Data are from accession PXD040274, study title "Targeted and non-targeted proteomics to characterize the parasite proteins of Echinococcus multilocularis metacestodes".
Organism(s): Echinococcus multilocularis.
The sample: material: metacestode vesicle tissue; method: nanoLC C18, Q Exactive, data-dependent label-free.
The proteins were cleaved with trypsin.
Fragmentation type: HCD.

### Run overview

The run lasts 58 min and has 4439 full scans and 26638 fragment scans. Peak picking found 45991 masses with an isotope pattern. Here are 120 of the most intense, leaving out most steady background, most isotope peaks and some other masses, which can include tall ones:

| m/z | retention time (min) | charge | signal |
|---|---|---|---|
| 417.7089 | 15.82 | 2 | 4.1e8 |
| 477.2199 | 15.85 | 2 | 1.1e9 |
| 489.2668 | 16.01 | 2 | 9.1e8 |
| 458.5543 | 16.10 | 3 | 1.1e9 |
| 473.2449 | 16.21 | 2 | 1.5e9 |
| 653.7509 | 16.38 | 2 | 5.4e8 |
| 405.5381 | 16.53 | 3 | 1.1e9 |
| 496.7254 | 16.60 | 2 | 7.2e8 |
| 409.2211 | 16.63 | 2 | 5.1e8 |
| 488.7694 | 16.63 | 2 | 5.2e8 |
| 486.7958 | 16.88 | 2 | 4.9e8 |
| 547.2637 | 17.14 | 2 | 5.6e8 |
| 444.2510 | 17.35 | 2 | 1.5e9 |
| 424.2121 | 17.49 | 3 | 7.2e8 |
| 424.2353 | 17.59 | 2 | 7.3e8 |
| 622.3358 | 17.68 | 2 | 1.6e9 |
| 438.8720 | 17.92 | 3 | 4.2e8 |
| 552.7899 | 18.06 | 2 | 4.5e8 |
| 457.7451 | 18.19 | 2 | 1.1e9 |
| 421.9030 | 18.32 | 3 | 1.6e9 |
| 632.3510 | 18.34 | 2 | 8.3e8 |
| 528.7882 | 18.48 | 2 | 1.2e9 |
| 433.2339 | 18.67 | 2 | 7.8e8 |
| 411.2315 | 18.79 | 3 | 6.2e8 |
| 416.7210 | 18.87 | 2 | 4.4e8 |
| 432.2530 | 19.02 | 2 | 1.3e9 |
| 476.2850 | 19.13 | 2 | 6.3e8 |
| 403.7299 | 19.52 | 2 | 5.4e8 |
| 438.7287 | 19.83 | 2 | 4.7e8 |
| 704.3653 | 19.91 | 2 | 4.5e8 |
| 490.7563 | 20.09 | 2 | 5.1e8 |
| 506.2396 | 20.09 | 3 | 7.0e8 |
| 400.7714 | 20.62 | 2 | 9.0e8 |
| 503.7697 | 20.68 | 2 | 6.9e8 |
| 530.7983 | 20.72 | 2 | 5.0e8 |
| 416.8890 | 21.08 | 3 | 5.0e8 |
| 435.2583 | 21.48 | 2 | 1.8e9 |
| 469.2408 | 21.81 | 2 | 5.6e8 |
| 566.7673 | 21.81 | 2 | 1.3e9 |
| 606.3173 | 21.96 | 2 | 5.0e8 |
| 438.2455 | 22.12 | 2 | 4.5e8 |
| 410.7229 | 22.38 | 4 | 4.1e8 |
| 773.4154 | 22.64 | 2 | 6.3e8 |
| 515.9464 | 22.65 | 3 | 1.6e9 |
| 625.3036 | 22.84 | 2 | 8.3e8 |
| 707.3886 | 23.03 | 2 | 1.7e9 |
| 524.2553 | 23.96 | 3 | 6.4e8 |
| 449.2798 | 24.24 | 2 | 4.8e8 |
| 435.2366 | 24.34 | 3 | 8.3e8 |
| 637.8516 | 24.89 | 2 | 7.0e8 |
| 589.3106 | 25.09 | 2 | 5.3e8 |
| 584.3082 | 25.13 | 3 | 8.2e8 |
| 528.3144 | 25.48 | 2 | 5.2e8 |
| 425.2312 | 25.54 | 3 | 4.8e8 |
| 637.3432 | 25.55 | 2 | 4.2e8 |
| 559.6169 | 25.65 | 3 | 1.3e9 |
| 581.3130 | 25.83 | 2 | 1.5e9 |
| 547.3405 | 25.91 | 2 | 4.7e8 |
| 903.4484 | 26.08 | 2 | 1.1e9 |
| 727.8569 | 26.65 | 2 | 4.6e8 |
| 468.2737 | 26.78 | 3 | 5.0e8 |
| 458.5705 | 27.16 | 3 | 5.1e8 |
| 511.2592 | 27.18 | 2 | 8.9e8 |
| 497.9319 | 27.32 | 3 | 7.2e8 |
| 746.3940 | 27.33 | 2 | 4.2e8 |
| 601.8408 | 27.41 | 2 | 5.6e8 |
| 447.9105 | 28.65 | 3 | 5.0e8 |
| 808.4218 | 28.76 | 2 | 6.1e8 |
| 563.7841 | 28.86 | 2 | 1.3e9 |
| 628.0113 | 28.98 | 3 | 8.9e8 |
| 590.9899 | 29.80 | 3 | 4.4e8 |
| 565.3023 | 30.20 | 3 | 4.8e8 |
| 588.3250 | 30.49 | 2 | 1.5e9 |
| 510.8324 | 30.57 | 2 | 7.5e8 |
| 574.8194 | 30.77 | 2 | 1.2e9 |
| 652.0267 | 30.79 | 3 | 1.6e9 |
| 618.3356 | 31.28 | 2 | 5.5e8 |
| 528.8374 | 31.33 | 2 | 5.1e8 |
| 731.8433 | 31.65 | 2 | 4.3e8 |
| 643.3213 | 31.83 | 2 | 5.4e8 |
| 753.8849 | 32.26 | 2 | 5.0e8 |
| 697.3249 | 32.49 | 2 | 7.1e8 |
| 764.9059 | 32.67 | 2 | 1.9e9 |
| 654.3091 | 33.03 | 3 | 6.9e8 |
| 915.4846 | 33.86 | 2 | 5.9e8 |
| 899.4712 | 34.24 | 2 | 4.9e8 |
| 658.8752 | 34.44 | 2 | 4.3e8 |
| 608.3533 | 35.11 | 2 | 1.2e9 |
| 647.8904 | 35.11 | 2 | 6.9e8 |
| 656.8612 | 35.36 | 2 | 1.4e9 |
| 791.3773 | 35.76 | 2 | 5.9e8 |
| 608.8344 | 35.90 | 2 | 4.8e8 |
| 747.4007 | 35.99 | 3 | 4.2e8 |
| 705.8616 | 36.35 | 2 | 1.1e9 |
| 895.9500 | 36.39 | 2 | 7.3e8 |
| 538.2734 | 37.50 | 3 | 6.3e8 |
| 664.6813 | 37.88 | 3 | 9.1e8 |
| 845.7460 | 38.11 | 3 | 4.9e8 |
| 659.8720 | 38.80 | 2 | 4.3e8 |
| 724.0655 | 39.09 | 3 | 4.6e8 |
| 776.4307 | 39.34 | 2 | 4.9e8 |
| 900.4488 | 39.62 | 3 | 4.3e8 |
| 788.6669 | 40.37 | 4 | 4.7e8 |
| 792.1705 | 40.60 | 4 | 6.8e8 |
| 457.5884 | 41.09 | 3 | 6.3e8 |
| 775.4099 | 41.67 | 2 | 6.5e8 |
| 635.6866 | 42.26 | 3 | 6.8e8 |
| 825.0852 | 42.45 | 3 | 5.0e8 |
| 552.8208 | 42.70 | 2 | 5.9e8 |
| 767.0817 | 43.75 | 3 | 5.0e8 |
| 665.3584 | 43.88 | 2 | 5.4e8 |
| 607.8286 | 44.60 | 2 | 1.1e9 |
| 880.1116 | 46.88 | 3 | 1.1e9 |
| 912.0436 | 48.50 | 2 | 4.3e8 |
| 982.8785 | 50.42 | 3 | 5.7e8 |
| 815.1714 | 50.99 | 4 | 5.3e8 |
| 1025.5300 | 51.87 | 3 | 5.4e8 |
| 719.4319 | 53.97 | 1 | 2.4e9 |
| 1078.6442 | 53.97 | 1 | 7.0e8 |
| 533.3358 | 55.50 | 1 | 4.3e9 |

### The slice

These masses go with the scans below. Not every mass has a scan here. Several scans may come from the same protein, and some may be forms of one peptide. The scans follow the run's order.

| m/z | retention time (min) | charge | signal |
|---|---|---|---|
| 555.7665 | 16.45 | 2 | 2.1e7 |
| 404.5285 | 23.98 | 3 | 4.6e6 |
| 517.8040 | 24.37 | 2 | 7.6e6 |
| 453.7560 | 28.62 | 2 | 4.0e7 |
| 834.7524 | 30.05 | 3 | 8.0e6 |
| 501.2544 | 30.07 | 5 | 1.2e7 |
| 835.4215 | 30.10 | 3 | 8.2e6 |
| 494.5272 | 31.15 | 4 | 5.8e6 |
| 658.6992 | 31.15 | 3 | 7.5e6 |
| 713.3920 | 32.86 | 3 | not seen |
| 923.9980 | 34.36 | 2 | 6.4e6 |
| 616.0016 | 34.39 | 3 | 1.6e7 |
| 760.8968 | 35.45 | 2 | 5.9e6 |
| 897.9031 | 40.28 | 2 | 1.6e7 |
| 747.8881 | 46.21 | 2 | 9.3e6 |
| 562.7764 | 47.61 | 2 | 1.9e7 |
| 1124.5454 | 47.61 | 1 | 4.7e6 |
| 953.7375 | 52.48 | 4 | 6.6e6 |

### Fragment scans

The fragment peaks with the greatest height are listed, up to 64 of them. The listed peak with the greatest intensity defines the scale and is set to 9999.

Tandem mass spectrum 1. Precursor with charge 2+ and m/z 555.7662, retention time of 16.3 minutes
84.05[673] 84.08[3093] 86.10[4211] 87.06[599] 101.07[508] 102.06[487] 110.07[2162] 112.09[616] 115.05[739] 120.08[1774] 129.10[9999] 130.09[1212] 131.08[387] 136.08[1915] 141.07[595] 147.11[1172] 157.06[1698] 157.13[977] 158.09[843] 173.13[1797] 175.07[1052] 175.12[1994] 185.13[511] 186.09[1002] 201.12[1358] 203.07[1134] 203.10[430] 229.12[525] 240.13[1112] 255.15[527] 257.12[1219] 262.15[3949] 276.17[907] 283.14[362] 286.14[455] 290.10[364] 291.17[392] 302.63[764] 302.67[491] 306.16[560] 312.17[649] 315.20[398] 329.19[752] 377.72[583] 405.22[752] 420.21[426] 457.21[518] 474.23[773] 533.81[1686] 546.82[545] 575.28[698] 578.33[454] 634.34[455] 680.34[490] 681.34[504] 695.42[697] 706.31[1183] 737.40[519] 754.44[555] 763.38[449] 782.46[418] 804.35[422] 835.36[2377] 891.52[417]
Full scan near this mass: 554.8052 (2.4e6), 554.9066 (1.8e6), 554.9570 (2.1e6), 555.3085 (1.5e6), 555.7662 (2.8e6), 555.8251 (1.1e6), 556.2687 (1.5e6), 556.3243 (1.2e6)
Proposed peptide: FKEMTPDSR
P(correct): 0.98
From: FABP1 (EmuJ_000550000, A0A068Y4R3)
Peak annotations:
84.05[673][immonium E-H2O] 84.08[3093][immonium K-NH3] 86.10[4211][unknown] 87.06[599][unknown] 101.07[508][unknown] 102.06[487][immonium E] 110.07[2162][unknown] 112.09[616][immonium R-NH3] 115.05[739][unknown] 120.08[1774][immonium F] 129.10[9999][unknown] 130.09[1212][unknown] 131.08[387][unknown] 136.08[1915][unknown] 141.07[595][unknown] 147.11[1172][unknown] 157.06[1698][unknown] 157.13[977][unknown] 158.09[843][y1-NH3] 173.13[1797][unknown] 175.07[1052][unknown] 175.12[1994][y1] 185.13[511][unknown] 186.09[1002][unknown] 201.12[1358][unknown] 203.07[1134][unknown] 203.10[430][unknown] 229.12[525][unknown] 240.13[1112][unknown] 255.15[527][unknown] 257.12[1219][unknown] 262.15[3949][y2] 276.17[907][b2] 283.14[362][unknown] 286.14[455][unknown] 290.10[364][unknown] 291.17[392][unknown] 302.63[764][unknown] 302.67[491][unknown] 306.16[560][unknown] 312.17[649][unknown] 315.20[398][unknown] 329.19[752][unknown] 377.72[583][unknown] 405.22[752][b3] 420.21[426][unknown] 457.21[518][y4-NH3] 474.23[773][y4] 533.81[1686][unknown] 546.82[545][unknown] 575.28[698][y5] 578.33[454][unknown] 634.34[455][unknown] 680.34[490][unknown] 681.34[504][unknown] 695.42[697][unknown] 706.31[1183][y6] 737.40[519][unknown] 754.44[555][unknown] 763.38[449][unknown] 782.46[418][unknown] 804.35[422][unknown] 835.36[2377][y7] 891.52[417][unknown]

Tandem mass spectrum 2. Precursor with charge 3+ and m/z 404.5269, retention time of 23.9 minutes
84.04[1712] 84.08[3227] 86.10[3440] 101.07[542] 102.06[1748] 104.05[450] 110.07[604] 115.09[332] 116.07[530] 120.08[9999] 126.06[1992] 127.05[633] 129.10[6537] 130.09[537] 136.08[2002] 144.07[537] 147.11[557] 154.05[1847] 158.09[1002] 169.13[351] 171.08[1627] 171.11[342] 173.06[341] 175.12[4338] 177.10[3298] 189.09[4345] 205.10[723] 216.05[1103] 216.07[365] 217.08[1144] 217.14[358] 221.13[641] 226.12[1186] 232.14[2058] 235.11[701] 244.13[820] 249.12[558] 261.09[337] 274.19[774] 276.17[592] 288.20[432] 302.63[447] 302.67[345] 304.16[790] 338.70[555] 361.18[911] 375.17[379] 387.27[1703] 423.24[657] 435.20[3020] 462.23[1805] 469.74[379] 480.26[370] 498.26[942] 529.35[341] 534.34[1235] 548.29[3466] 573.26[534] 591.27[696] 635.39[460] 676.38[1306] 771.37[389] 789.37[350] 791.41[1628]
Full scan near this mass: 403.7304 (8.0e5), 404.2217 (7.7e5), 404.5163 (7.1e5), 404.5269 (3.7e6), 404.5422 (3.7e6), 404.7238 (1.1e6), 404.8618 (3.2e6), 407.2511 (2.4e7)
Proposed peptide: SEGFDKIMER
P(correct): 0.90
From: FABP1 (EmuJ_000550000, A0A068Y4R3)
Peak annotations:
84.04[1712][immonium E-H2O] 84.08[3227][immonium K-NH3] 86.10[3440][immonium L/I] 101.07[542][unknown] 102.06[1748][immonium E] 104.05[450][immonium M] 110.07[604][unknown] 115.09[332][unknown] 116.07[530][unknown] 120.08[9999][immonium F] 126.06[1992][unknown] 127.05[633][unknown] 129.10[6537][unknown] 130.09[537][unknown] 136.08[2002][unknown] 144.07[537][unknown] 147.11[557][unknown] 154.05[1847][unknown] 158.09[1002][y1-NH3] 169.13[351][unknown] 171.08[1627][unknown] 171.11[342][unknown] 173.06[341][unknown] 175.12[4338][y1] 177.10[3298][internal GF-CO] 189.09[4345][a2] 205.10[723][internal GF] 216.05[1103][unknown] 216.07[365][unknown] 217.08[1144][b2] 217.14[358][unknown] 221.13[641][unknown] 226.12[1186][unknown] 232.14[2058][unknown] 235.11[701][unknown] 244.13[820][internal DK] 249.12[558][unknown] 261.09[337][internal ME] 274.19[774][unknown] 276.17[592][unknown] 288.20[432][unknown] 302.63[447][unknown] 302.67[345][unknown] 304.16[790][y2] 338.70[555][y5^2] 361.18[911][unknown] 375.17[379][unknown] 387.27[1703][unknown] 423.24[657][unknown] 435.20[3020][y3] 462.23[1805][unknown] 469.74[379][y7^2] 480.26[370][unknown] 498.26[942][y8^2] 529.35[341][unknown] 534.34[1235][unknown] 548.29[3466][y4] 573.26[534][unknown] 591.27[696][unknown] 635.39[460][unknown] 676.38[1306][y5] 771.37[389][unknown] 789.37[350][unknown] 791.41[1628][y6]
Likely interfering peptide: FKFPTETEGR, 3+, precursor 404.54. Ions: y2 232.14, b2 276.17, y3 361.18, b3 423.24, y4 462.23, y5 591.27

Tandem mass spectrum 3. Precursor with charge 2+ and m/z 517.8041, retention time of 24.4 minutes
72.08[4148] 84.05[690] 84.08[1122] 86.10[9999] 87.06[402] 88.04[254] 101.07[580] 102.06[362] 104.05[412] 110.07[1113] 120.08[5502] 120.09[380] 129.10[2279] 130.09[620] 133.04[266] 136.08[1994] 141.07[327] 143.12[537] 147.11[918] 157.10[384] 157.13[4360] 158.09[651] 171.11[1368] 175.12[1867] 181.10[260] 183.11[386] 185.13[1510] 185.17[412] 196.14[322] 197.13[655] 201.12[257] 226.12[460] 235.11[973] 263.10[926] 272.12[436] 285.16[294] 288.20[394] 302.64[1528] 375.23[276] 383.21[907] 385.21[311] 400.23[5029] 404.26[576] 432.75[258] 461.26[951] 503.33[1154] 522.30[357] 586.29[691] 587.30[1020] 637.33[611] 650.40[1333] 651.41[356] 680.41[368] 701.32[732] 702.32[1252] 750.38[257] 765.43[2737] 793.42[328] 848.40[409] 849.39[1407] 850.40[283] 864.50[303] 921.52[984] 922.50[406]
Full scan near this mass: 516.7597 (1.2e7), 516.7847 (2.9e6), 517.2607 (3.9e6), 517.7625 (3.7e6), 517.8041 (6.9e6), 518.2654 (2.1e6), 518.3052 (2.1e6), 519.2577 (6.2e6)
Proposed peptide: LGVDFVTRK
P(correct): 0.99
From: FABP1 (EmuJ_000550000, A0A068Y4R3)
Peak annotations:
72.08[4148][immonium V] 84.05[690][unknown] 84.08[1122][immonium K-NH3] 86.10[9999][immonium L/I] 87.06[402][unknown] 88.04[254][immonium D] 101.07[580][unknown] 102.06[362][unknown] 104.05[412][unknown] 110.07[1113][unknown] 120.08[5502][immonium F] 120.09[380][unknown] 129.10[2279][y1-H2O] 130.09[620][y1-NH3] 133.04[266][unknown] 136.08[1994][unknown] 141.07[327][unknown] 143.12[537][a2] 147.11[918][y1] 157.10[384][internal GV] 157.13[4360][unknown] 158.09[651][unknown] 171.11[1368][b2] 175.12[1867][unknown] 181.10[260][unknown] 183.11[386][internal VT-H2O] 185.13[1510][unknown] 185.17[412][unknown] 196.14[322][unknown] 197.13[655][unknown] 201.12[257][internal VT] 226.12[460][unknown] 235.11[973][internal DF-CO] 263.10[926][internal DF] 272.12[436][internal GVD] 285.16[294][unknown] 288.20[394][unknown] 302.64[1528][unknown] 375.23[276][unknown] 383.21[907][y6^2] 385.21[311][b4] 400.23[5029][unknown] 404.26[576][y3] 432.75[258][y7^2] 461.26[951][y8^2] 503.33[1154][y4] 522.30[357][unknown] 586.29[691][unknown] 587.30[1020][unknown] 637.33[611][unknown] 650.40[1333][y5] 651.41[356][unknown] 680.41[368][unknown] 701.32[732][unknown] 702.32[1252][unknown] 750.38[257][unknown] 765.43[2737][y6] 793.42[328][unknown] 848.40[409][unknown] 849.39[1407][unknown] 850.40[283][unknown] 864.50[303][y7] 921.52[984][y8] 922.50[406][unknown]

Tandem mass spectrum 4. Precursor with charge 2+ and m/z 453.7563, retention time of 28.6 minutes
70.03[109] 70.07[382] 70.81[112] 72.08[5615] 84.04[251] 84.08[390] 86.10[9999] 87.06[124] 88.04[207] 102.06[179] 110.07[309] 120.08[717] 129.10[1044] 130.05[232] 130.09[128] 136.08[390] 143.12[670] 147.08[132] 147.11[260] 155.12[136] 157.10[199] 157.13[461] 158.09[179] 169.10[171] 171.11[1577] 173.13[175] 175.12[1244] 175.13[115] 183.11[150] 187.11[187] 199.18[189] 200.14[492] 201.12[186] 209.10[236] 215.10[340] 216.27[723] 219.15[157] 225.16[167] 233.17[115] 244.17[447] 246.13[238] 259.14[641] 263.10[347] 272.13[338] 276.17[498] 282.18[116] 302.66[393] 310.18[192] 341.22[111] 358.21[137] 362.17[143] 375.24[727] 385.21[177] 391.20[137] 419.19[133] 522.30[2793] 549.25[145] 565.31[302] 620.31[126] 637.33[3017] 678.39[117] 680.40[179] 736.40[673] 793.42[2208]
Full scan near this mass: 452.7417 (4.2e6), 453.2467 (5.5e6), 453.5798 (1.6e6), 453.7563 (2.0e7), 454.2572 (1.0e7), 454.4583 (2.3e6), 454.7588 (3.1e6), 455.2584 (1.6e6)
Compared with scan 3, the neutral mass is about 128.10 Da lighter. Shared peaks include that scan's b2 and b4. Shifted by that mass: scan 3's y3 to 276.17 (y2 here), y4 to 375.24 (y3 here), y5 to 522.30 (y4 here), y6 to 637.33 (y5 here), y7 to 736.40 (y6 here).
Proposed peptide: LGVDFVTR
P(correct): 0.99
From: FABP1 (EmuJ_000550000, A0A068Y4R3)
Peak annotations:
70.03[109][unknown] 70.07[382][unknown] 70.81[112][unknown] 72.08[5615][immonium V] 84.04[251][unknown] 84.08[390][unknown] 86.10[9999][immonium L/I] 87.06[124][unknown] 88.04[207][immonium D] 102.06[179][unknown] 110.07[309][unknown] 120.08[717][immonium F] 129.10[1044][internal GV-CO] 130.05[232][unknown] 130.09[128][unknown] 136.08[390][unknown] 143.12[670][a2] 147.08[132][unknown] 147.11[260][unknown] 155.12[136][unknown] 157.10[199][internal GV] 157.13[461][unknown] 158.09[179][y1-NH3] 169.10[171][unknown] 171.11[1577][b2] 173.13[175][internal VT-CO] 175.12[1244][y1] 175.13[115][unknown] 183.11[150][internal VT-H2O] 187.11[187][internal VD-CO] 199.18[189][unknown] 200.14[492][unknown] 201.12[186][internal VT] 209.10[236][unknown] 215.10[340][internal VD] 216.27[723][unknown] 219.15[157][unknown] 225.16[167][unknown] 233.17[115][unknown] 244.17[447][unknown] 246.13[238][unknown] 259.14[641][y2-NH3] 263.10[347][internal DF] 272.13[338][internal GVD] 276.17[498][y2] 282.18[116][unknown] 302.66[393][unknown] 310.18[192][unknown] 341.22[111][unknown] 358.21[137][y3-NH3] 362.17[143][internal VDF] 375.24[727][y3] 385.21[177][b4] 391.20[137][unknown] 419.19[133][internal GVDF] 522.30[2793][y4] 549.25[145][unknown] 565.31[302][unknown] 620.31[126][y5-NH3] 637.33[3017][y5] 678.39[117][unknown] 680.40[179][unknown] 736.40[673][y6] 793.42[2208][y7]

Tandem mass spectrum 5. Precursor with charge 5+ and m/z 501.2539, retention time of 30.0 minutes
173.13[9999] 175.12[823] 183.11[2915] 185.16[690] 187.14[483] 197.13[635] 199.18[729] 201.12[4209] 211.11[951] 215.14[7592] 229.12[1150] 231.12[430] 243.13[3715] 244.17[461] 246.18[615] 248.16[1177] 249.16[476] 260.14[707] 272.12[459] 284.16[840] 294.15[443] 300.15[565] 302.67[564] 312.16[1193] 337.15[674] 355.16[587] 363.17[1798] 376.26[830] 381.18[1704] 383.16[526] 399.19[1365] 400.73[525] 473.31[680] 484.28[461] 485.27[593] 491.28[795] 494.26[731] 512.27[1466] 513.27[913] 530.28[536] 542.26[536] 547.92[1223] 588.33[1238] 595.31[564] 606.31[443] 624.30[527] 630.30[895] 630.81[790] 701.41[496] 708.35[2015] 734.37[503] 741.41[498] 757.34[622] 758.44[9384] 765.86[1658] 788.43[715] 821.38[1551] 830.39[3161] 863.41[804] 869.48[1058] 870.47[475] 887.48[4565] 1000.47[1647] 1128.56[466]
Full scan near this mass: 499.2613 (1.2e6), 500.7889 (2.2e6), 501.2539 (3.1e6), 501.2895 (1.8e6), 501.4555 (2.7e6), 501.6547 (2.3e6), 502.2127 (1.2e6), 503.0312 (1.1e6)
Proposed peptide: EVTSLITVEDGVMKHEQDDKTK
P(correct): 0.99
From: FABP1 (EmuJ_000550000, A0A068Y4R3)
Peak annotations:
173.13[9999][unknown] 175.12[823][unknown] 183.11[2915][unknown] 185.16[690][unknown] 187.14[483][unknown] 197.13[635][unknown] 199.18[729][unknown] 201.12[4209][a2] 211.11[951][b2-H2O] 215.14[7592][unknown] 229.12[1150][b2] 231.12[430][unknown] 243.13[3715][unknown] 244.17[461][unknown] 246.18[615][unknown] 248.16[1177][y2] 249.16[476][unknown] 260.14[707][unknown] 272.12[459][internal DGV] 284.16[840][unknown] 294.15[443][unknown] 300.15[565][unknown] 302.67[564][unknown] 312.16[1193][b3-H2O] 337.15[674][unknown] 355.16[587][unknown] 363.17[1798][unknown] 376.26[830][y3] 381.18[1704][unknown] 383.16[526][unknown] 399.19[1365][b4-H2O] 400.73[525][unknown] 473.31[680][unknown] 484.28[461][unknown] 485.27[593][unknown] 491.28[795][y4] 494.26[731][unknown] 512.27[1466][b5-H2O] 513.27[913][unknown] 530.28[536][b5] 542.26[536][unknown] 547.92[1223][unknown] 588.33[1238][unknown] 595.31[564][unknown] 606.31[443][y5] 624.30[527][unknown] 630.30[895][unknown] 630.81[790][unknown] 701.41[496][unknown] 708.35[2015][y12^2] 734.37[503][y6] 741.41[498][unknown] 757.34[622][unknown] 758.44[9384][unknown] 765.86[1658][y13^2] 788.43[715][unknown] 821.38[1551][y14-H2O^2] 830.39[3161][y14^2] 863.41[804][y7] 869.48[1058][unknown] 870.47[475][unknown] 887.48[4565][unknown] 1000.47[1647][y8] 1128.56[466][y9]

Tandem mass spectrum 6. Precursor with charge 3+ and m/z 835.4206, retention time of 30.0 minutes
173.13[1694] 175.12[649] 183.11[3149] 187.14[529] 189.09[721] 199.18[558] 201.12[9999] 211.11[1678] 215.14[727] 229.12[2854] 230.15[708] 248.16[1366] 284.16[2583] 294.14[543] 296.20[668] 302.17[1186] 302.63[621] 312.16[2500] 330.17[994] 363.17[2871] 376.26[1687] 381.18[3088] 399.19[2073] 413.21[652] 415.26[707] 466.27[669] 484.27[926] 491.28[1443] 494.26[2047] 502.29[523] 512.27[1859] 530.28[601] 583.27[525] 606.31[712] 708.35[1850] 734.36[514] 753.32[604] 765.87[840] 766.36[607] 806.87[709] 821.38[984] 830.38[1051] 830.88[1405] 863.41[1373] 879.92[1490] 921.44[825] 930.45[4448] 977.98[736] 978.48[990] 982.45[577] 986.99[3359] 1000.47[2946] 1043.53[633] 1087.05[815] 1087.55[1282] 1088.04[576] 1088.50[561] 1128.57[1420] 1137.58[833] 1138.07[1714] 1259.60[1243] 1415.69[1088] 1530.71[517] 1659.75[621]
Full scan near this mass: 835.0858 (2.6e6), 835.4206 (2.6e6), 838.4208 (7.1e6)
Proposed peptide: EVTSLITVEDGVMKHEQDDKTK with an M+2 precursor
P(correct): 0.99
From: FABP1 (EmuJ_000550000, A0A068Y4R3)
Peak annotations:
173.13[1694][unknown] 175.12[649][unknown] 183.11[3149][unknown] 187.14[529][internal IT-CO] 189.09[721][internal TS] 199.18[558][unknown] 201.12[9999][a2] 211.11[1678][b2-H2O] 215.14[727][internal IT] 229.12[2854][b2] 230.15[708][y2-H2O] 248.16[1366][y2] 284.16[2583][unknown] 294.14[543][unknown] 296.20[668][unknown] 302.17[1186][a3] 302.63[621][unknown] 312.16[2500][b3-H2O] 330.17[994][b3] 363.17[2871][unknown] 376.26[1687][y3] 381.18[3088][unknown] 399.19[2073][b4-H2O] 413.21[652][unknown] 415.26[707][internal TSLI] 466.27[669][unknown] 484.27[926][unknown] 491.28[1443][y4] 494.26[2047][unknown] 502.29[523][a5] 512.27[1859][b5-H2O] 530.28[601][b5] 583.27[525][unknown] 606.31[712][y5] 708.35[1850][y12^2] 734.36[514][y6] 753.32[604][unknown] 765.87[840][y13^2] 766.36[607][unknown] 806.87[709][unknown] 821.38[984][y14-H2O^2] 830.38[1051][y14^2] 830.88[1405][y14^2 iso1] 863.41[1373][y7] 879.92[1490][y15^2] 921.44[825][y16-H2O^2] 930.45[4448][y16^2] 977.98[736][y17-H2O^2] 978.48[990][y17-NH3^2] 982.45[577][y8-H2O] 986.99[3359][y17^2] 1000.47[2946][y8] 1043.53[633][y18^2] 1087.05[815][y19^2] 1087.55[1282][b10] 1088.04[576][unknown] 1088.50[561][unknown] 1128.57[1420][y9] 1137.58[833][y20^2] 1138.07[1714][y20^2 iso1] 1259.60[1243][y10] 1415.69[1088][y12] 1530.71[517][y13] 1659.75[621][y14]

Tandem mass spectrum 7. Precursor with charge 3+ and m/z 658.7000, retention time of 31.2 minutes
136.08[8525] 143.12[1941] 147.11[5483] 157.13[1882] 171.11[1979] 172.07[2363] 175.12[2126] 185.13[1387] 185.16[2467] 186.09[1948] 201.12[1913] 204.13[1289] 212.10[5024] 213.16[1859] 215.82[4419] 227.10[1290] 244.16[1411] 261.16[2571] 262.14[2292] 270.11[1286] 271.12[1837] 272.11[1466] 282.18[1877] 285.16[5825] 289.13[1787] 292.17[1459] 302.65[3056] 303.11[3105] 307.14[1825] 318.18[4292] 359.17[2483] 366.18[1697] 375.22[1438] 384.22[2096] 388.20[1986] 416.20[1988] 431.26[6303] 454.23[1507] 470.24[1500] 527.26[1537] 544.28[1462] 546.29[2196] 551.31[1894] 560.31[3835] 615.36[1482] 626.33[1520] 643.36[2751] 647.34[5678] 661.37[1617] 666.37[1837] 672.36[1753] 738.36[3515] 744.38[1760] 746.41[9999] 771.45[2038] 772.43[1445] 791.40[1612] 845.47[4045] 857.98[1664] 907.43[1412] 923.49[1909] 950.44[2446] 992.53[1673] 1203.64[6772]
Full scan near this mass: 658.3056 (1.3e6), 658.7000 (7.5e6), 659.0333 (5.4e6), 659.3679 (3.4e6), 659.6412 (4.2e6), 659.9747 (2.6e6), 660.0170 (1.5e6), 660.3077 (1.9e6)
Proposed peptide: KMGNLVKPNFVVTDLGGGK
P(correct): 0.99
From: FABP1 (EmuJ_000550000, A0A068Y4R3)
Peak annotations:
136.08[8525][unknown] 143.12[1941][unknown] 147.11[5483][y1] 157.13[1882][unknown] 171.11[1979][unknown] 172.07[2363][internal GGG] 175.12[2126][unknown] 185.13[1387][unknown] 185.16[2467][unknown] 186.09[1948][unknown] 201.12[1913][unknown] 204.13[1289][y2] 212.10[5024][unknown] 213.16[1859][unknown] 215.82[4419][unknown] 227.10[1290][unknown] 244.16[1411][unknown] 261.16[2571][y3] 262.14[2292][unknown] 270.11[1286][unknown] 271.12[1837][unknown] 272.11[1466][unknown] 282.18[1877][unknown] 285.16[5825][internal GNL] 289.13[1787][unknown] 292.17[1459][unknown] 302.65[3056][unknown] 303.11[3105][internal MGN] 307.14[1825][unknown] 318.18[4292][y4] 359.17[2483][internal PNF] 366.18[1697][unknown] 375.22[1438][unknown] 384.22[2096][internal GNLV] 388.20[1986][unknown] 416.20[1988][internal MGNL] 431.26[6303][y5] 454.23[1507][unknown] 470.24[1500][unknown] 527.26[1537][b5-NH3] 544.28[1462][b5] 546.29[2196][y6] 551.31[1894][unknown] 560.31[3835][unknown] 615.36[1482][unknown] 626.33[1520][b6-NH3] 643.36[2751][b6] 647.34[5678][y7] 661.37[1617][unknown] 666.37[1837][y13^2] 672.36[1753][unknown] 738.36[3515][unknown] 744.38[1760][unknown] 746.41[9999][y8] 771.45[2038][b7] 772.43[1445][unknown] 791.40[1612][unknown] 845.47[4045][y9] 857.98[1664][y17^2] 907.43[1412][unknown] 923.49[1909][y18^2] 950.44[2446][unknown] 992.53[1673][y10] 1203.64[6772][y12]

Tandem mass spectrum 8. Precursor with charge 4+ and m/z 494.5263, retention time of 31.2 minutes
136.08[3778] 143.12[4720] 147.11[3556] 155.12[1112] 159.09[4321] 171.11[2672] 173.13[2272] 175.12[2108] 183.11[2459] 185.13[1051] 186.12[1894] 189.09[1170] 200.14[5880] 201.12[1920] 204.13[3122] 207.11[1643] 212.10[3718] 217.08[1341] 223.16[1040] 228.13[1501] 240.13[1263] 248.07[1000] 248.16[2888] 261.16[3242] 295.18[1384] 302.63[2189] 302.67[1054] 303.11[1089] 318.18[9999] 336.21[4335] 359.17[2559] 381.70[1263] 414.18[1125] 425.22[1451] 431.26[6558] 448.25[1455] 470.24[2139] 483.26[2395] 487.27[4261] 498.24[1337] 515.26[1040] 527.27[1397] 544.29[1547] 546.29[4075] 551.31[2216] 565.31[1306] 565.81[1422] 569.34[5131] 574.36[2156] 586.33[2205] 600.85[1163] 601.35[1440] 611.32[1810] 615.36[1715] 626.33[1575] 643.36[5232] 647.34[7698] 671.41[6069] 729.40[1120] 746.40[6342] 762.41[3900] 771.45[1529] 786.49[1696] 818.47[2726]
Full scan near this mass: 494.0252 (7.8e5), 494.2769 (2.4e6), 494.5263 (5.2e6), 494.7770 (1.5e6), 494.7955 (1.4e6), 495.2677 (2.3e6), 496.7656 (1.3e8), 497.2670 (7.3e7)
Proposed peptide: KMGNLVKPNFVVTDLGGGK with an M+1 precursor
P(correct): 0.98
From: FABP1 (EmuJ_000550000, A0A068Y4R3)
Peak annotations:
136.08[3778][unknown] 143.12[4720][unknown] 147.11[3556][y1] 155.12[1112][unknown] 159.09[4321][unknown] 171.11[2672][unknown] 173.13[2272][unknown] 175.12[2108][unknown] 183.11[2459][unknown] 185.13[1051][unknown] 186.12[1894][y2-H2O] 189.09[1170][unknown] 200.14[5880][unknown] 201.12[1920][unknown] 204.13[3122][y2] 207.11[1643][unknown] 212.10[3718][unknown] 217.08[1341][unknown] 223.16[1040][unknown] 228.13[1501][internal LGG] 240.13[1263][unknown] 248.07[1000][unknown] 248.16[2888][unknown] 261.16[3242][y3] 295.18[1384][unknown] 302.63[2189][unknown] 302.67[1054][unknown] 303.11[1089][internal MGN] 318.18[9999][y4] 336.21[4335][unknown] 359.17[2559][internal PNF] 381.70[1263][unknown] 414.18[1125][b4-NH3] 425.22[1451][unknown] 431.26[6558][y5] 448.25[1455][unknown] 470.24[2139][unknown] 483.26[2395][b9-NH3^2] 487.27[4261][internal KPNF] 498.24[1337][unknown] 515.26[1040][unknown] 527.27[1397][b5-NH3] 544.29[1547][b5] 546.29[4075][y6] 551.31[2216][unknown] 565.31[1306][b10^2] 565.81[1422][b10^2 iso1] 569.34[5131][unknown] 574.36[2156][unknown] 586.33[2205][unknown] 600.85[1163][unknown] 601.35[1440][unknown] 611.32[1810][unknown] 615.36[1715][unknown] 626.33[1575][b6-NH3] 643.36[5232][b6] 647.34[7698][y7] 671.41[6069][unknown] 729.40[1120][unknown] 746.40[6342][y8] 762.41[3900][unknown] 771.45[1529][unknown] 786.49[1696][unknown] 818.47[2726][unknown]

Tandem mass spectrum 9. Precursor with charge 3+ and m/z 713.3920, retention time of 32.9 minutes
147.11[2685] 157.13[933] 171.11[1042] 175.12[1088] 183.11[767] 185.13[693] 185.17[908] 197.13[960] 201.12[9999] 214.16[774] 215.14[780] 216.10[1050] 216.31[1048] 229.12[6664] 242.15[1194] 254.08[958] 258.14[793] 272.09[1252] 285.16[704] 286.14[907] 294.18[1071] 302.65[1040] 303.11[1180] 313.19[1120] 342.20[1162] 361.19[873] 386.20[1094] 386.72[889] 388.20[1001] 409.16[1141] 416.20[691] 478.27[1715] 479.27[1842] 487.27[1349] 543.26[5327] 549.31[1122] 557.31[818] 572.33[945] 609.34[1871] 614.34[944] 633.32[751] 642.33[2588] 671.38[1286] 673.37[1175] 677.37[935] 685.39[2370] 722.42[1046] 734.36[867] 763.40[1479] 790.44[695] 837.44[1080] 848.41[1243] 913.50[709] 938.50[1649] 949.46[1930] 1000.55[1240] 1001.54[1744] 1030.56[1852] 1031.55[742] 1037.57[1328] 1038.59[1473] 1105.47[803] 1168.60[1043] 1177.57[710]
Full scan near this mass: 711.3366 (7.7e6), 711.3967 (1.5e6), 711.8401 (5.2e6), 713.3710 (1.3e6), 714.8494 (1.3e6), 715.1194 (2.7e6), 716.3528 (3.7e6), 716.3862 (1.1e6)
Proposed peptide: MGNLVKPNFVVTDLGGGKYK with an M+1 precursor
P(correct): 0.90
From: FABP1 (EmuJ_000550000, A0A068Y4R3)
Peak annotations:
147.11[2685][y1] 157.13[933][unknown] 171.11[1042][unknown] 175.12[1088][unknown] 183.11[767][unknown] 185.13[693][unknown] 185.17[908][unknown] 197.13[960][unknown] 201.12[9999][unknown] 214.16[774][unknown] 215.14[780][unknown] 216.10[1050][unknown] 216.31[1048][unknown] 229.12[6664][unknown] 242.15[1194][unknown] 254.08[958][unknown] 258.14[793][unknown] 272.09[1252][unknown] 285.16[704][unknown] 286.14[907][unknown] 294.18[1071][unknown] 302.65[1040][unknown] 303.11[1180][b3] 313.19[1120][unknown] 342.20[1162][unknown] 361.19[873][unknown] 386.20[1094][unknown] 386.72[889][unknown] 388.20[1001][unknown] 409.16[1141][unknown] 416.20[691][b4] 478.27[1715][y4-NH3] 479.27[1842][unknown] 487.27[1349][unknown] 543.26[5327][unknown] 549.31[1122][unknown] 557.31[818][unknown] 572.33[945][unknown] 609.34[1871][y6] 614.34[944][unknown] 633.32[751][unknown] 642.33[2588][unknown] 671.38[1286][unknown] 673.37[1175][unknown] 677.37[935][unknown] 685.39[2370][unknown] 722.42[1046][y7] 734.36[867][unknown] 763.40[1479][unknown] 790.44[695][unknown] 837.44[1080][y8] 848.41[1243][unknown] 913.50[709][unknown] 938.50[1649][y9] 949.46[1930][unknown] 1000.55[1240][unknown] 1001.54[1744][b9] 1030.56[1852][unknown] 1031.55[742][unknown] 1037.57[1328][y10] 1038.59[1473][unknown] 1105.47[803][unknown] 1168.60[1043][unknown] 1177.57[710][unknown]

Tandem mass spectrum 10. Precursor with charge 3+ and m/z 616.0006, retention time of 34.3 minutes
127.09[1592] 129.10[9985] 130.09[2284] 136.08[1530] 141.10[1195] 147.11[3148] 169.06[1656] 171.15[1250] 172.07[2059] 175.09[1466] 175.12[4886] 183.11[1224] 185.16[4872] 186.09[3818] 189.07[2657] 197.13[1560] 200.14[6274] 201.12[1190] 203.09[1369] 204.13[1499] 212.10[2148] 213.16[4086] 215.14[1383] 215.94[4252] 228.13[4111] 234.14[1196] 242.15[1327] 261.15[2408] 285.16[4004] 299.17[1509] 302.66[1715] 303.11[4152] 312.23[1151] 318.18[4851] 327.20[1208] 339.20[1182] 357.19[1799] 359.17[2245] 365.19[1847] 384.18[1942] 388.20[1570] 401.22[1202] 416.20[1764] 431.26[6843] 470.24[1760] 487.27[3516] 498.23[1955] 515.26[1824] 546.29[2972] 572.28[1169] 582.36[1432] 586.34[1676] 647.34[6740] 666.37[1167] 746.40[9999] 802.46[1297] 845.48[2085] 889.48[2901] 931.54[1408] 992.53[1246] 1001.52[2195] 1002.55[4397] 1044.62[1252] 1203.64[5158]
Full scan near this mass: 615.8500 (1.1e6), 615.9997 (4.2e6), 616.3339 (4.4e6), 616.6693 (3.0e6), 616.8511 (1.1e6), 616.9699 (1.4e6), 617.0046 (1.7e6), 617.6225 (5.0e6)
Against scan 7, this peptide measures about 128.10 Da lighter. Shared peaks include scan 7's y3, y4, y5, y6, y7, y8, y12 and y13^2. Moved by the same mass: that scan's b5 to 416.20 (b4 here), b6 to 515.26 (b5 here).
Proposed peptide: MGNLVKPNFVVTDLGGGK
P(correct): 0.99
From: FABP1 (EmuJ_000550000, A0A068Y4R3)
Peak annotations:
127.09[1592][unknown] 129.10[9985][y1-H2O] 130.09[2284][y1-NH3] 136.08[1530][unknown] 141.10[1195][unknown] 147.11[3148][y1] 169.06[1656][unknown] 171.15[1250][unknown] 172.07[2059][internal GGG] 175.09[1466][unknown] 175.12[4886][unknown] 183.11[1224][unknown] 185.16[4872][unknown] 186.09[3818][unknown] 189.07[2657][b2] 197.13[1560][unknown] 200.14[6274][unknown] 201.12[1190][unknown] 203.09[1369][unknown] 204.13[1499][y2] 212.10[2148][unknown] 213.16[4086][unknown] 215.14[1383][unknown] 215.94[4252][unknown] 228.13[4111][internal LGG] 234.14[1196][unknown] 242.15[1327][unknown] 261.15[2408][y3] 285.16[4004][internal GNL] 299.17[1509][unknown] 302.66[1715][unknown] 303.11[4152][b3] 312.23[1151][unknown] 318.18[4851][y4] 327.20[1208][internal NLV] 339.20[1182][unknown] 357.19[1799][unknown] 359.17[2245][internal PNF] 365.19[1847][unknown] 384.18[1942][unknown] 388.20[1570][a4] 401.22[1202][unknown] 416.20[1764][b4] 431.26[6843][y5] 470.24[1760][unknown] 487.27[3516][internal KPNF] 498.23[1955][b5-NH3] 515.26[1824][b5] 546.29[2972][y6] 572.28[1169][unknown] 582.36[1432][unknown] 586.34[1676][unknown] 647.34[6740][y7] 666.37[1167][y13^2] 746.40[9999][y8] 802.46[1297][unknown] 845.48[2085][unknown] 889.48[2901][unknown] 931.54[1408][unknown] 992.53[1246][unknown] 1001.52[2195][b9] 1002.55[4397][unknown] 1044.62[1252][unknown] 1203.64[5158][y12]

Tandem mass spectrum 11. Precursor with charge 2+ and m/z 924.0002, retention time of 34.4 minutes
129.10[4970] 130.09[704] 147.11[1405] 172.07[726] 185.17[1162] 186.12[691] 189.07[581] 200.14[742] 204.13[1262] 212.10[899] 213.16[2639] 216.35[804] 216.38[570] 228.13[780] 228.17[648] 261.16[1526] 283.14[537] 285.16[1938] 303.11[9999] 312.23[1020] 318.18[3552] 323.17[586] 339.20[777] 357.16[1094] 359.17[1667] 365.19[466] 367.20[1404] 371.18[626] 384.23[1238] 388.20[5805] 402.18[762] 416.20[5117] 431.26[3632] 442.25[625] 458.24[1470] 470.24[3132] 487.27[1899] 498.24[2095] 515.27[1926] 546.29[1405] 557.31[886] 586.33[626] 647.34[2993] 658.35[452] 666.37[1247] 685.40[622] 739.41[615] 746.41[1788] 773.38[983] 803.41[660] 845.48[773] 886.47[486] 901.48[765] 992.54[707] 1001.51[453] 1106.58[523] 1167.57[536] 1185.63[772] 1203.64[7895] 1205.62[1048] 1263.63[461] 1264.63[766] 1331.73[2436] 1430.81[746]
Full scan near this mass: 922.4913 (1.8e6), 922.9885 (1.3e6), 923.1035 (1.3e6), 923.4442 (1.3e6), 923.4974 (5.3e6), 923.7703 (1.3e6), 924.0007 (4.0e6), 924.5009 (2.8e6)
Proposed peptide: MGNLVKPNFVVTDLGGGK with an M+1 precursor
P(correct): 0.99
From: FABP1 (EmuJ_000550000, A0A068Y4R3)
Peak annotations:
129.10[4970][y1-H2O] 130.09[704][y1-NH3] 147.11[1405][y1] 172.07[726][internal GN] 185.17[1162][internal LV-CO] 186.12[691][y2-H2O] 189.07[581][b2] 200.14[742][internal NL-CO] 204.13[1262][y2] 212.10[899][internal PN] 213.16[2639][internal LV] 216.35[804][unknown] 216.38[570][unknown] 228.13[780][internal NL] 228.17[648][internal VK] 261.16[1526][y3] 283.14[537][unknown] 285.16[1938][internal GNL] 303.11[9999][b3] 312.23[1020][unknown] 318.18[3552][y4] 323.17[586][unknown] 339.20[777][unknown] 357.16[1094][unknown] 359.17[1667][internal PNF] 365.19[466][unknown] 367.20[1404][unknown] 371.18[626][unknown] 384.23[1238][internal GNLV] 388.20[5805][a4] 402.18[762][unknown] 416.20[5117][b4] 431.26[3632][y5] 442.25[625][unknown] 458.24[1470][internal PNFV] 470.24[3132][unknown] 487.27[1899][a5] 498.24[2095][b5-NH3] 515.27[1926][b5] 546.29[1405][y6] 557.31[886][internal PNFVV] 586.33[626][unknown] 647.34[2993][y7] 658.35[452][internal PNFVVT] 666.37[1247][y13^2] 685.40[622][unknown] 739.41[615][unknown] 746.41[1788][y8] 773.38[983][unknown] 803.41[660][unknown] 845.48[773][y9] 886.47[486][unknown] 901.48[765][unknown] 992.54[707][y10] 1001.51[453][b9] 1106.58[523][y11] 1167.57[536][unknown] 1185.63[772][y12-H2O] 1203.64[7895][y12] 1205.62[1048][unknown] 1263.63[461][unknown] 1264.63[766][unknown] 1331.73[2436][y13] 1430.81[746][y14]

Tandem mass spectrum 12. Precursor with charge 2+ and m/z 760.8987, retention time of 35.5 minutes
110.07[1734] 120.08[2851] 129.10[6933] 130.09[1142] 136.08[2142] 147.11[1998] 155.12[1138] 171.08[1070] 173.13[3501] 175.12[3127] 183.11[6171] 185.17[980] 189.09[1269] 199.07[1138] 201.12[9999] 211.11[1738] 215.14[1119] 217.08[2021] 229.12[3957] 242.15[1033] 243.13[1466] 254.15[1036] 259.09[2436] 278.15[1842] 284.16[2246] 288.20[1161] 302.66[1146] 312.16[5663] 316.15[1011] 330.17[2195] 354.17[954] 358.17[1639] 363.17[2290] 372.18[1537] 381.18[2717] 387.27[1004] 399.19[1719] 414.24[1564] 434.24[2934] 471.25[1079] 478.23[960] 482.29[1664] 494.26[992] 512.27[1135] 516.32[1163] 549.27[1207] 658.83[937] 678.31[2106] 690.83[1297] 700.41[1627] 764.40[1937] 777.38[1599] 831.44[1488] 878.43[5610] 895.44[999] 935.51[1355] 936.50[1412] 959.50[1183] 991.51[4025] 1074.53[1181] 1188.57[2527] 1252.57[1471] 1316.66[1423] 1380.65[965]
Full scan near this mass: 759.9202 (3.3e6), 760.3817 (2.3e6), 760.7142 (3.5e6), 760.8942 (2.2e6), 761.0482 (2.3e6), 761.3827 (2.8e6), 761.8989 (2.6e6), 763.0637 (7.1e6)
Proposed peptide: EVTSLITVEDGVMK
P(correct): 0.99
From: FABP1 (EmuJ_000550000, A0A068Y4R3)
Peak annotations:
110.07[1734][unknown] 120.08[2851][unknown] 129.10[6933][y1-H2O] 130.09[1142][y1-NH3] 136.08[2142][unknown] 147.11[1998][y1] 155.12[1138][unknown] 171.08[1070][unknown] 173.13[3501][unknown] 175.12[3127][unknown] 183.11[6171][unknown] 185.17[980][unknown] 189.09[1269][unknown] 199.07[1138][unknown] 201.12[9999][a2] 211.11[1738][b2-H2O] 215.14[1119][unknown] 217.08[2021][unknown] 229.12[3957][b2] 242.15[1033][unknown] 243.13[1466][unknown] 254.15[1036][unknown] 259.09[2436][unknown] 278.15[1842][y2] 284.16[2246][unknown] 288.20[1161][unknown] 302.66[1146][unknown] 312.16[5663][b3-H2O] 316.15[1011][unknown] 330.17[2195][b3] 354.17[954][unknown] 358.17[1639][unknown] 363.17[2290][unknown] 372.18[1537][unknown] 381.18[2717][unknown] 387.27[1004][unknown] 399.19[1719][b4-H2O] 414.24[1564][unknown] 434.24[2934][y4] 471.25[1079][unknown] 478.23[960][unknown] 482.29[1664][unknown] 494.26[992][unknown] 512.27[1135][b5-H2O] 516.32[1163][unknown] 549.27[1207][y5] 658.83[937][unknown] 678.31[2106][y6] 690.83[1297][unknown] 700.41[1627][unknown] 764.40[1937][unknown] 777.38[1599][y7] 831.44[1488][unknown] 878.43[5610][y8] 895.44[999][unknown] 935.51[1355][unknown] 936.50[1412][unknown] 959.50[1183][unknown] 991.51[4025][y9] 1074.53[1181][unknown] 1188.57[2527][unknown] 1252.57[1471][unknown] 1316.66[1423][unknown] 1380.65[965][unknown]

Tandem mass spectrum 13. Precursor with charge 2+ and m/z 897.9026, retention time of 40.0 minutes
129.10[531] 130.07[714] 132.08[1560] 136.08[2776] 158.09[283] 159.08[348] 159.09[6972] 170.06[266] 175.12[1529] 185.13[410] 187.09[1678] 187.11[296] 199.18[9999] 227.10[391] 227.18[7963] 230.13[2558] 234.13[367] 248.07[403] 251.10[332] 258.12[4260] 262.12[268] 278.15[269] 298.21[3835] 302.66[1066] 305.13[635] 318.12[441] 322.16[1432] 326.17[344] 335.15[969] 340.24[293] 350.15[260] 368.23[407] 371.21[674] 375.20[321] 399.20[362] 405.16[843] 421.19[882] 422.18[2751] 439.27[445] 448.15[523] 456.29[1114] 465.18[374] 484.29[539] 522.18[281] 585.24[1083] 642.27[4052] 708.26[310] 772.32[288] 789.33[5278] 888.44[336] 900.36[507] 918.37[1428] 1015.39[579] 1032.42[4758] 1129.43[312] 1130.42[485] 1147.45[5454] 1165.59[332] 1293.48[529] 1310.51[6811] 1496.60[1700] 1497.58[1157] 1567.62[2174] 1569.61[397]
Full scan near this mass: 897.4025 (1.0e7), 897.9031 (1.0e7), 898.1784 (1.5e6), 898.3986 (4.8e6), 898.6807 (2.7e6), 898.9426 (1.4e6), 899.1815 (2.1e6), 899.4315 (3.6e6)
Proposed peptide: none found
Several fragments fit a peptide of similar m/z: LIAWYDNEFGYSC[Carbamidomethyl]R, 2+, precursor 897.40. Ions: y1 175.12, b2 227.18, b3 298.21, y2 335.15, y3 422.18, b4 484.29, y4 585.24, y5 642.27, y6 789.33, y7 918.37, y8 1032.42, y9 1147.45, y10 1310.51, y11 1496.60, y12 1567.62

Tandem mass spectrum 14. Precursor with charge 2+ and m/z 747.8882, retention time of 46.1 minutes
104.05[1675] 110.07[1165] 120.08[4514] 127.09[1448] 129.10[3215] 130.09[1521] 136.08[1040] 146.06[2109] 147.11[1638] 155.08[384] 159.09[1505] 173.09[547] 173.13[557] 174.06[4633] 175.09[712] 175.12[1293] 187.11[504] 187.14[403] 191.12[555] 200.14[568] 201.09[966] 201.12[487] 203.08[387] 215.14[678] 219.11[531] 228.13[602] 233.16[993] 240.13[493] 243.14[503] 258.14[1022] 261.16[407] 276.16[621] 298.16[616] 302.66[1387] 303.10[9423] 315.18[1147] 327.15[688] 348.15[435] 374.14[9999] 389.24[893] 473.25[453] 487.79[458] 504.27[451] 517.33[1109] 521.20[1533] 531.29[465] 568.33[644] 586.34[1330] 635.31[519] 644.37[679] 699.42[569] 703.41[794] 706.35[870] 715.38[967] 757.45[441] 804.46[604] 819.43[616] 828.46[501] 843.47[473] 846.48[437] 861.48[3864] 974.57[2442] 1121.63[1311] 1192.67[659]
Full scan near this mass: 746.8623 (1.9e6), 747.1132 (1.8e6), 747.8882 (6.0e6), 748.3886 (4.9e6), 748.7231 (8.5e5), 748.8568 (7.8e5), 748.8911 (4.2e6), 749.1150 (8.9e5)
Proposed peptide: [Acetyl]-MEAFLGTWKLEK
P(correct): 0.99
From: FABP1 (EmuJ_000550000, A0A068Y4R3)
Peak annotations:
104.05[1675][immonium M] 110.07[1165][unknown] 120.08[4514][immonium F] 127.09[1448][unknown] 129.10[3215][y1-H2O] 130.09[1521][y1-NH3] 136.08[1040][unknown] 146.06[2109][a1] 147.11[1638][y1] 155.08[384][unknown] 159.09[1505][immonium W] 173.09[547][internal EA-CO] 173.13[557][unknown] 174.06[4633][b1] 175.09[712][unknown] 175.12[1293][unknown] 187.11[504][unknown] 187.14[403][unknown] 191.12[555][internal AF-CO] 200.14[568][unknown] 201.09[966][internal EA] 201.12[487][unknown] 203.08[387][unknown] 215.14[678][internal LE-CO] 219.11[531][internal AF] 228.13[602][unknown] 233.16[993][internal FL-CO] 240.13[493][unknown] 243.14[503][internal LE] 258.14[1022][y2-H2O] 261.16[407][internal FL] 276.16[621][y2] 298.16[616][unknown] 302.66[1387][unknown] 303.10[9423][b2] 315.18[1147][internal WK] 327.15[688][unknown] 348.15[435][internal EAF] 374.14[9999][b3] 389.24[893][y3] 473.25[453][internal GTWK] 487.79[458][y8^2] 504.27[451][unknown] 517.33[1109][y4] 521.20[1533][b4] 531.29[465][unknown] 568.33[644][unknown] 586.34[1330][unknown] 635.31[519][unknown] 644.37[679][unknown] 699.42[569][unknown] 703.41[794][y5] 706.35[870][unknown] 715.38[967][unknown] 757.45[441][unknown] 804.46[604][y6] 819.43[616][unknown] 828.46[501][unknown] 843.47[473][y7-H2O] 846.48[437][unknown] 861.48[3864][y7] 974.57[2442][y8] 1121.63[1311][y9] 1192.67[659][y10]

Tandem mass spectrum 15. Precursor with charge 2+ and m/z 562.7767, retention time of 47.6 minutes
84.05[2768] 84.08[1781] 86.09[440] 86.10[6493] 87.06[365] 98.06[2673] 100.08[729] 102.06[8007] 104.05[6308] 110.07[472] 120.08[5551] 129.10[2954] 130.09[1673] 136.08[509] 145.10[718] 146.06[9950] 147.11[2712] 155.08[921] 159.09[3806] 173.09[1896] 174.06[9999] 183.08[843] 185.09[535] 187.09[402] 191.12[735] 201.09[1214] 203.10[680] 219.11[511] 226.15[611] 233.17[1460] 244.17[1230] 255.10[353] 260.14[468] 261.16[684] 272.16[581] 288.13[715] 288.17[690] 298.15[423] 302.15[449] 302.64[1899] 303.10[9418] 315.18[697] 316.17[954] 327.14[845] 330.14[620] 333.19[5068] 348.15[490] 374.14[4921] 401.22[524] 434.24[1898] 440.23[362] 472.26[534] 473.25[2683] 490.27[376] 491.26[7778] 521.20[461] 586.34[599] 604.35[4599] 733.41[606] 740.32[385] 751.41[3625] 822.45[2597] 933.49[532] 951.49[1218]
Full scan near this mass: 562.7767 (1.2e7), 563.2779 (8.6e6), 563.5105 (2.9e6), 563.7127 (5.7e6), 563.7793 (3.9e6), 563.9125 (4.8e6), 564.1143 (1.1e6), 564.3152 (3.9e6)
Relative to scan 14, this peptide measures about 370.22 Da lighter. Shared peaks include scan 14's b1, b2, b3, b4 and y1. Moved by the same mass: that scan's y5 to 333.19 (y2 here), y6 to 434.24 (y3 here), y7 to 491.26 (y4 here), y8 to 604.35 (y5 here), y9 to 751.41 (y6 here).
Proposed peptide: [Acetyl]-MEAFLGTWK
P(correct): 0.99
From: FABP1 (EmuJ_000550000, A0A068Y4R3)
Peak annotations:
84.05[2768][immonium E-H2O] 84.08[1781][immonium K-NH3] 86.09[440][unknown] 86.10[6493][immonium L/I] 87.06[365][unknown] 98.06[2673][unknown] 100.08[729][unknown] 102.06[8007][immonium E] 104.05[6308][immonium M] 110.07[472][unknown] 120.08[5551][immonium F] 129.10[2954][y1-H2O] 130.09[1673][y1-NH3] 136.08[509][unknown] 145.10[718][unknown] 146.06[9950][a1] 147.11[2712][y1] 155.08[921][unknown] 159.09[3806][immonium W] 173.09[1896][internal EA-CO] 174.06[9999][b1] 183.08[843][internal EA-H2O] 185.09[535][unknown] 187.09[402][unknown] 191.12[735][internal AF-CO] 201.09[1214][internal EA] 203.10[680][unknown] 219.11[511][internal AF] 226.15[611][unknown] 233.17[1460][internal FL-CO] 244.17[1230][unknown] 255.10[353][unknown] 260.14[468][internal TW-CO] 261.16[684][internal FL] 272.16[581][internal LGT] 288.13[715][internal TW] 288.17[690][unknown] 298.15[423][unknown] 302.15[449][unknown] 302.64[1899][unknown] 303.10[9418][b2] 315.18[697][y2-H2O] 316.17[954][y2-NH3] 327.14[845][unknown] 330.14[620][internal EAF-H2O] 333.19[5068][y2] 348.15[490][internal EAF] 374.14[4921][b3] 401.22[524][unknown] 434.24[1898][y3] 440.23[362][unknown] 472.26[534][unknown] 473.25[2683][y4-H2O] 490.27[376][unknown] 491.26[7778][y4] 521.20[461][b4] 586.34[599][y5-H2O] 604.35[4599][y5] 733.41[606][y6-H2O] 740.32[385][unknown] 751.41[3625][y6] 822.45[2597][y7] 933.49[532][y8-H2O] 951.49[1218][y8]

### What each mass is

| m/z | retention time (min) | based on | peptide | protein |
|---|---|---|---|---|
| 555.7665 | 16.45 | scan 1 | FKEMTPDSR | FABP1 (A0A068Y4R3) |
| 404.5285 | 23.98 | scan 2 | SEGFDKIMER | FABP1 (A0A068Y4R3) |
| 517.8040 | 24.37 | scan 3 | LGVDFVTRK | FABP1 (A0A068Y4R3) |
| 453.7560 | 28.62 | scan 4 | LGVDFVTR | FABP1 (A0A068Y4R3) |
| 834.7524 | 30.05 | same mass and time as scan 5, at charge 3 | EVTSLITVEDGVMKHEQDDKTK | FABP1 (A0A068Y4R3) |
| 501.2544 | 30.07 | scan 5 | EVTSLITVEDGVMKHEQDDKTK | FABP1 (A0A068Y4R3) |
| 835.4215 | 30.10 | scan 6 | EVTSLITVEDGVMKHEQDDKTK with an M+2 precursor | FABP1 (A0A068Y4R3) |
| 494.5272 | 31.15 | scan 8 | KMGNLVKPNFVVTDLGGGK with an M+1 precursor | FABP1 (A0A068Y4R3) |
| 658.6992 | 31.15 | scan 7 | KMGNLVKPNFVVTDLGGGK | FABP1 (A0A068Y4R3) |
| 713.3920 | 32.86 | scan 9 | MGNLVKPNFVVTDLGGGKYK with an M+1 precursor | FABP1 (A0A068Y4R3) |
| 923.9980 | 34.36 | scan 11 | MGNLVKPNFVVTDLGGGK with an M+1 precursor | FABP1 (A0A068Y4R3) |
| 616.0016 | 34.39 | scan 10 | MGNLVKPNFVVTDLGGGK | FABP1 (A0A068Y4R3) |
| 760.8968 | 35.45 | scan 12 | EVTSLITVEDGVMK | FABP1 (A0A068Y4R3) |
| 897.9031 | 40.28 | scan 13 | unknown | - |
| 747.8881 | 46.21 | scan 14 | [Acetyl]-MEAFLGTWKLEK | FABP1 (A0A068Y4R3) |
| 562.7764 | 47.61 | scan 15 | [Acetyl]-MEAFLGTWK | FABP1 (A0A068Y4R3) |
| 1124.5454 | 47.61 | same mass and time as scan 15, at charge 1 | [Acetyl]-MEAFLGTWK | FABP1 (A0A068Y4R3) |
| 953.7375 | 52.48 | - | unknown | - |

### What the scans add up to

- Scans 1, 2, 3, 4, 5, 6, 7, 8, 9, 10, 11, 12, 14 and 15: 11 peptides of FABP1 (EmuJ_000550000, A0A068Y4R3). These scans cover residues 1-51 and 71-101 of its 133 residues.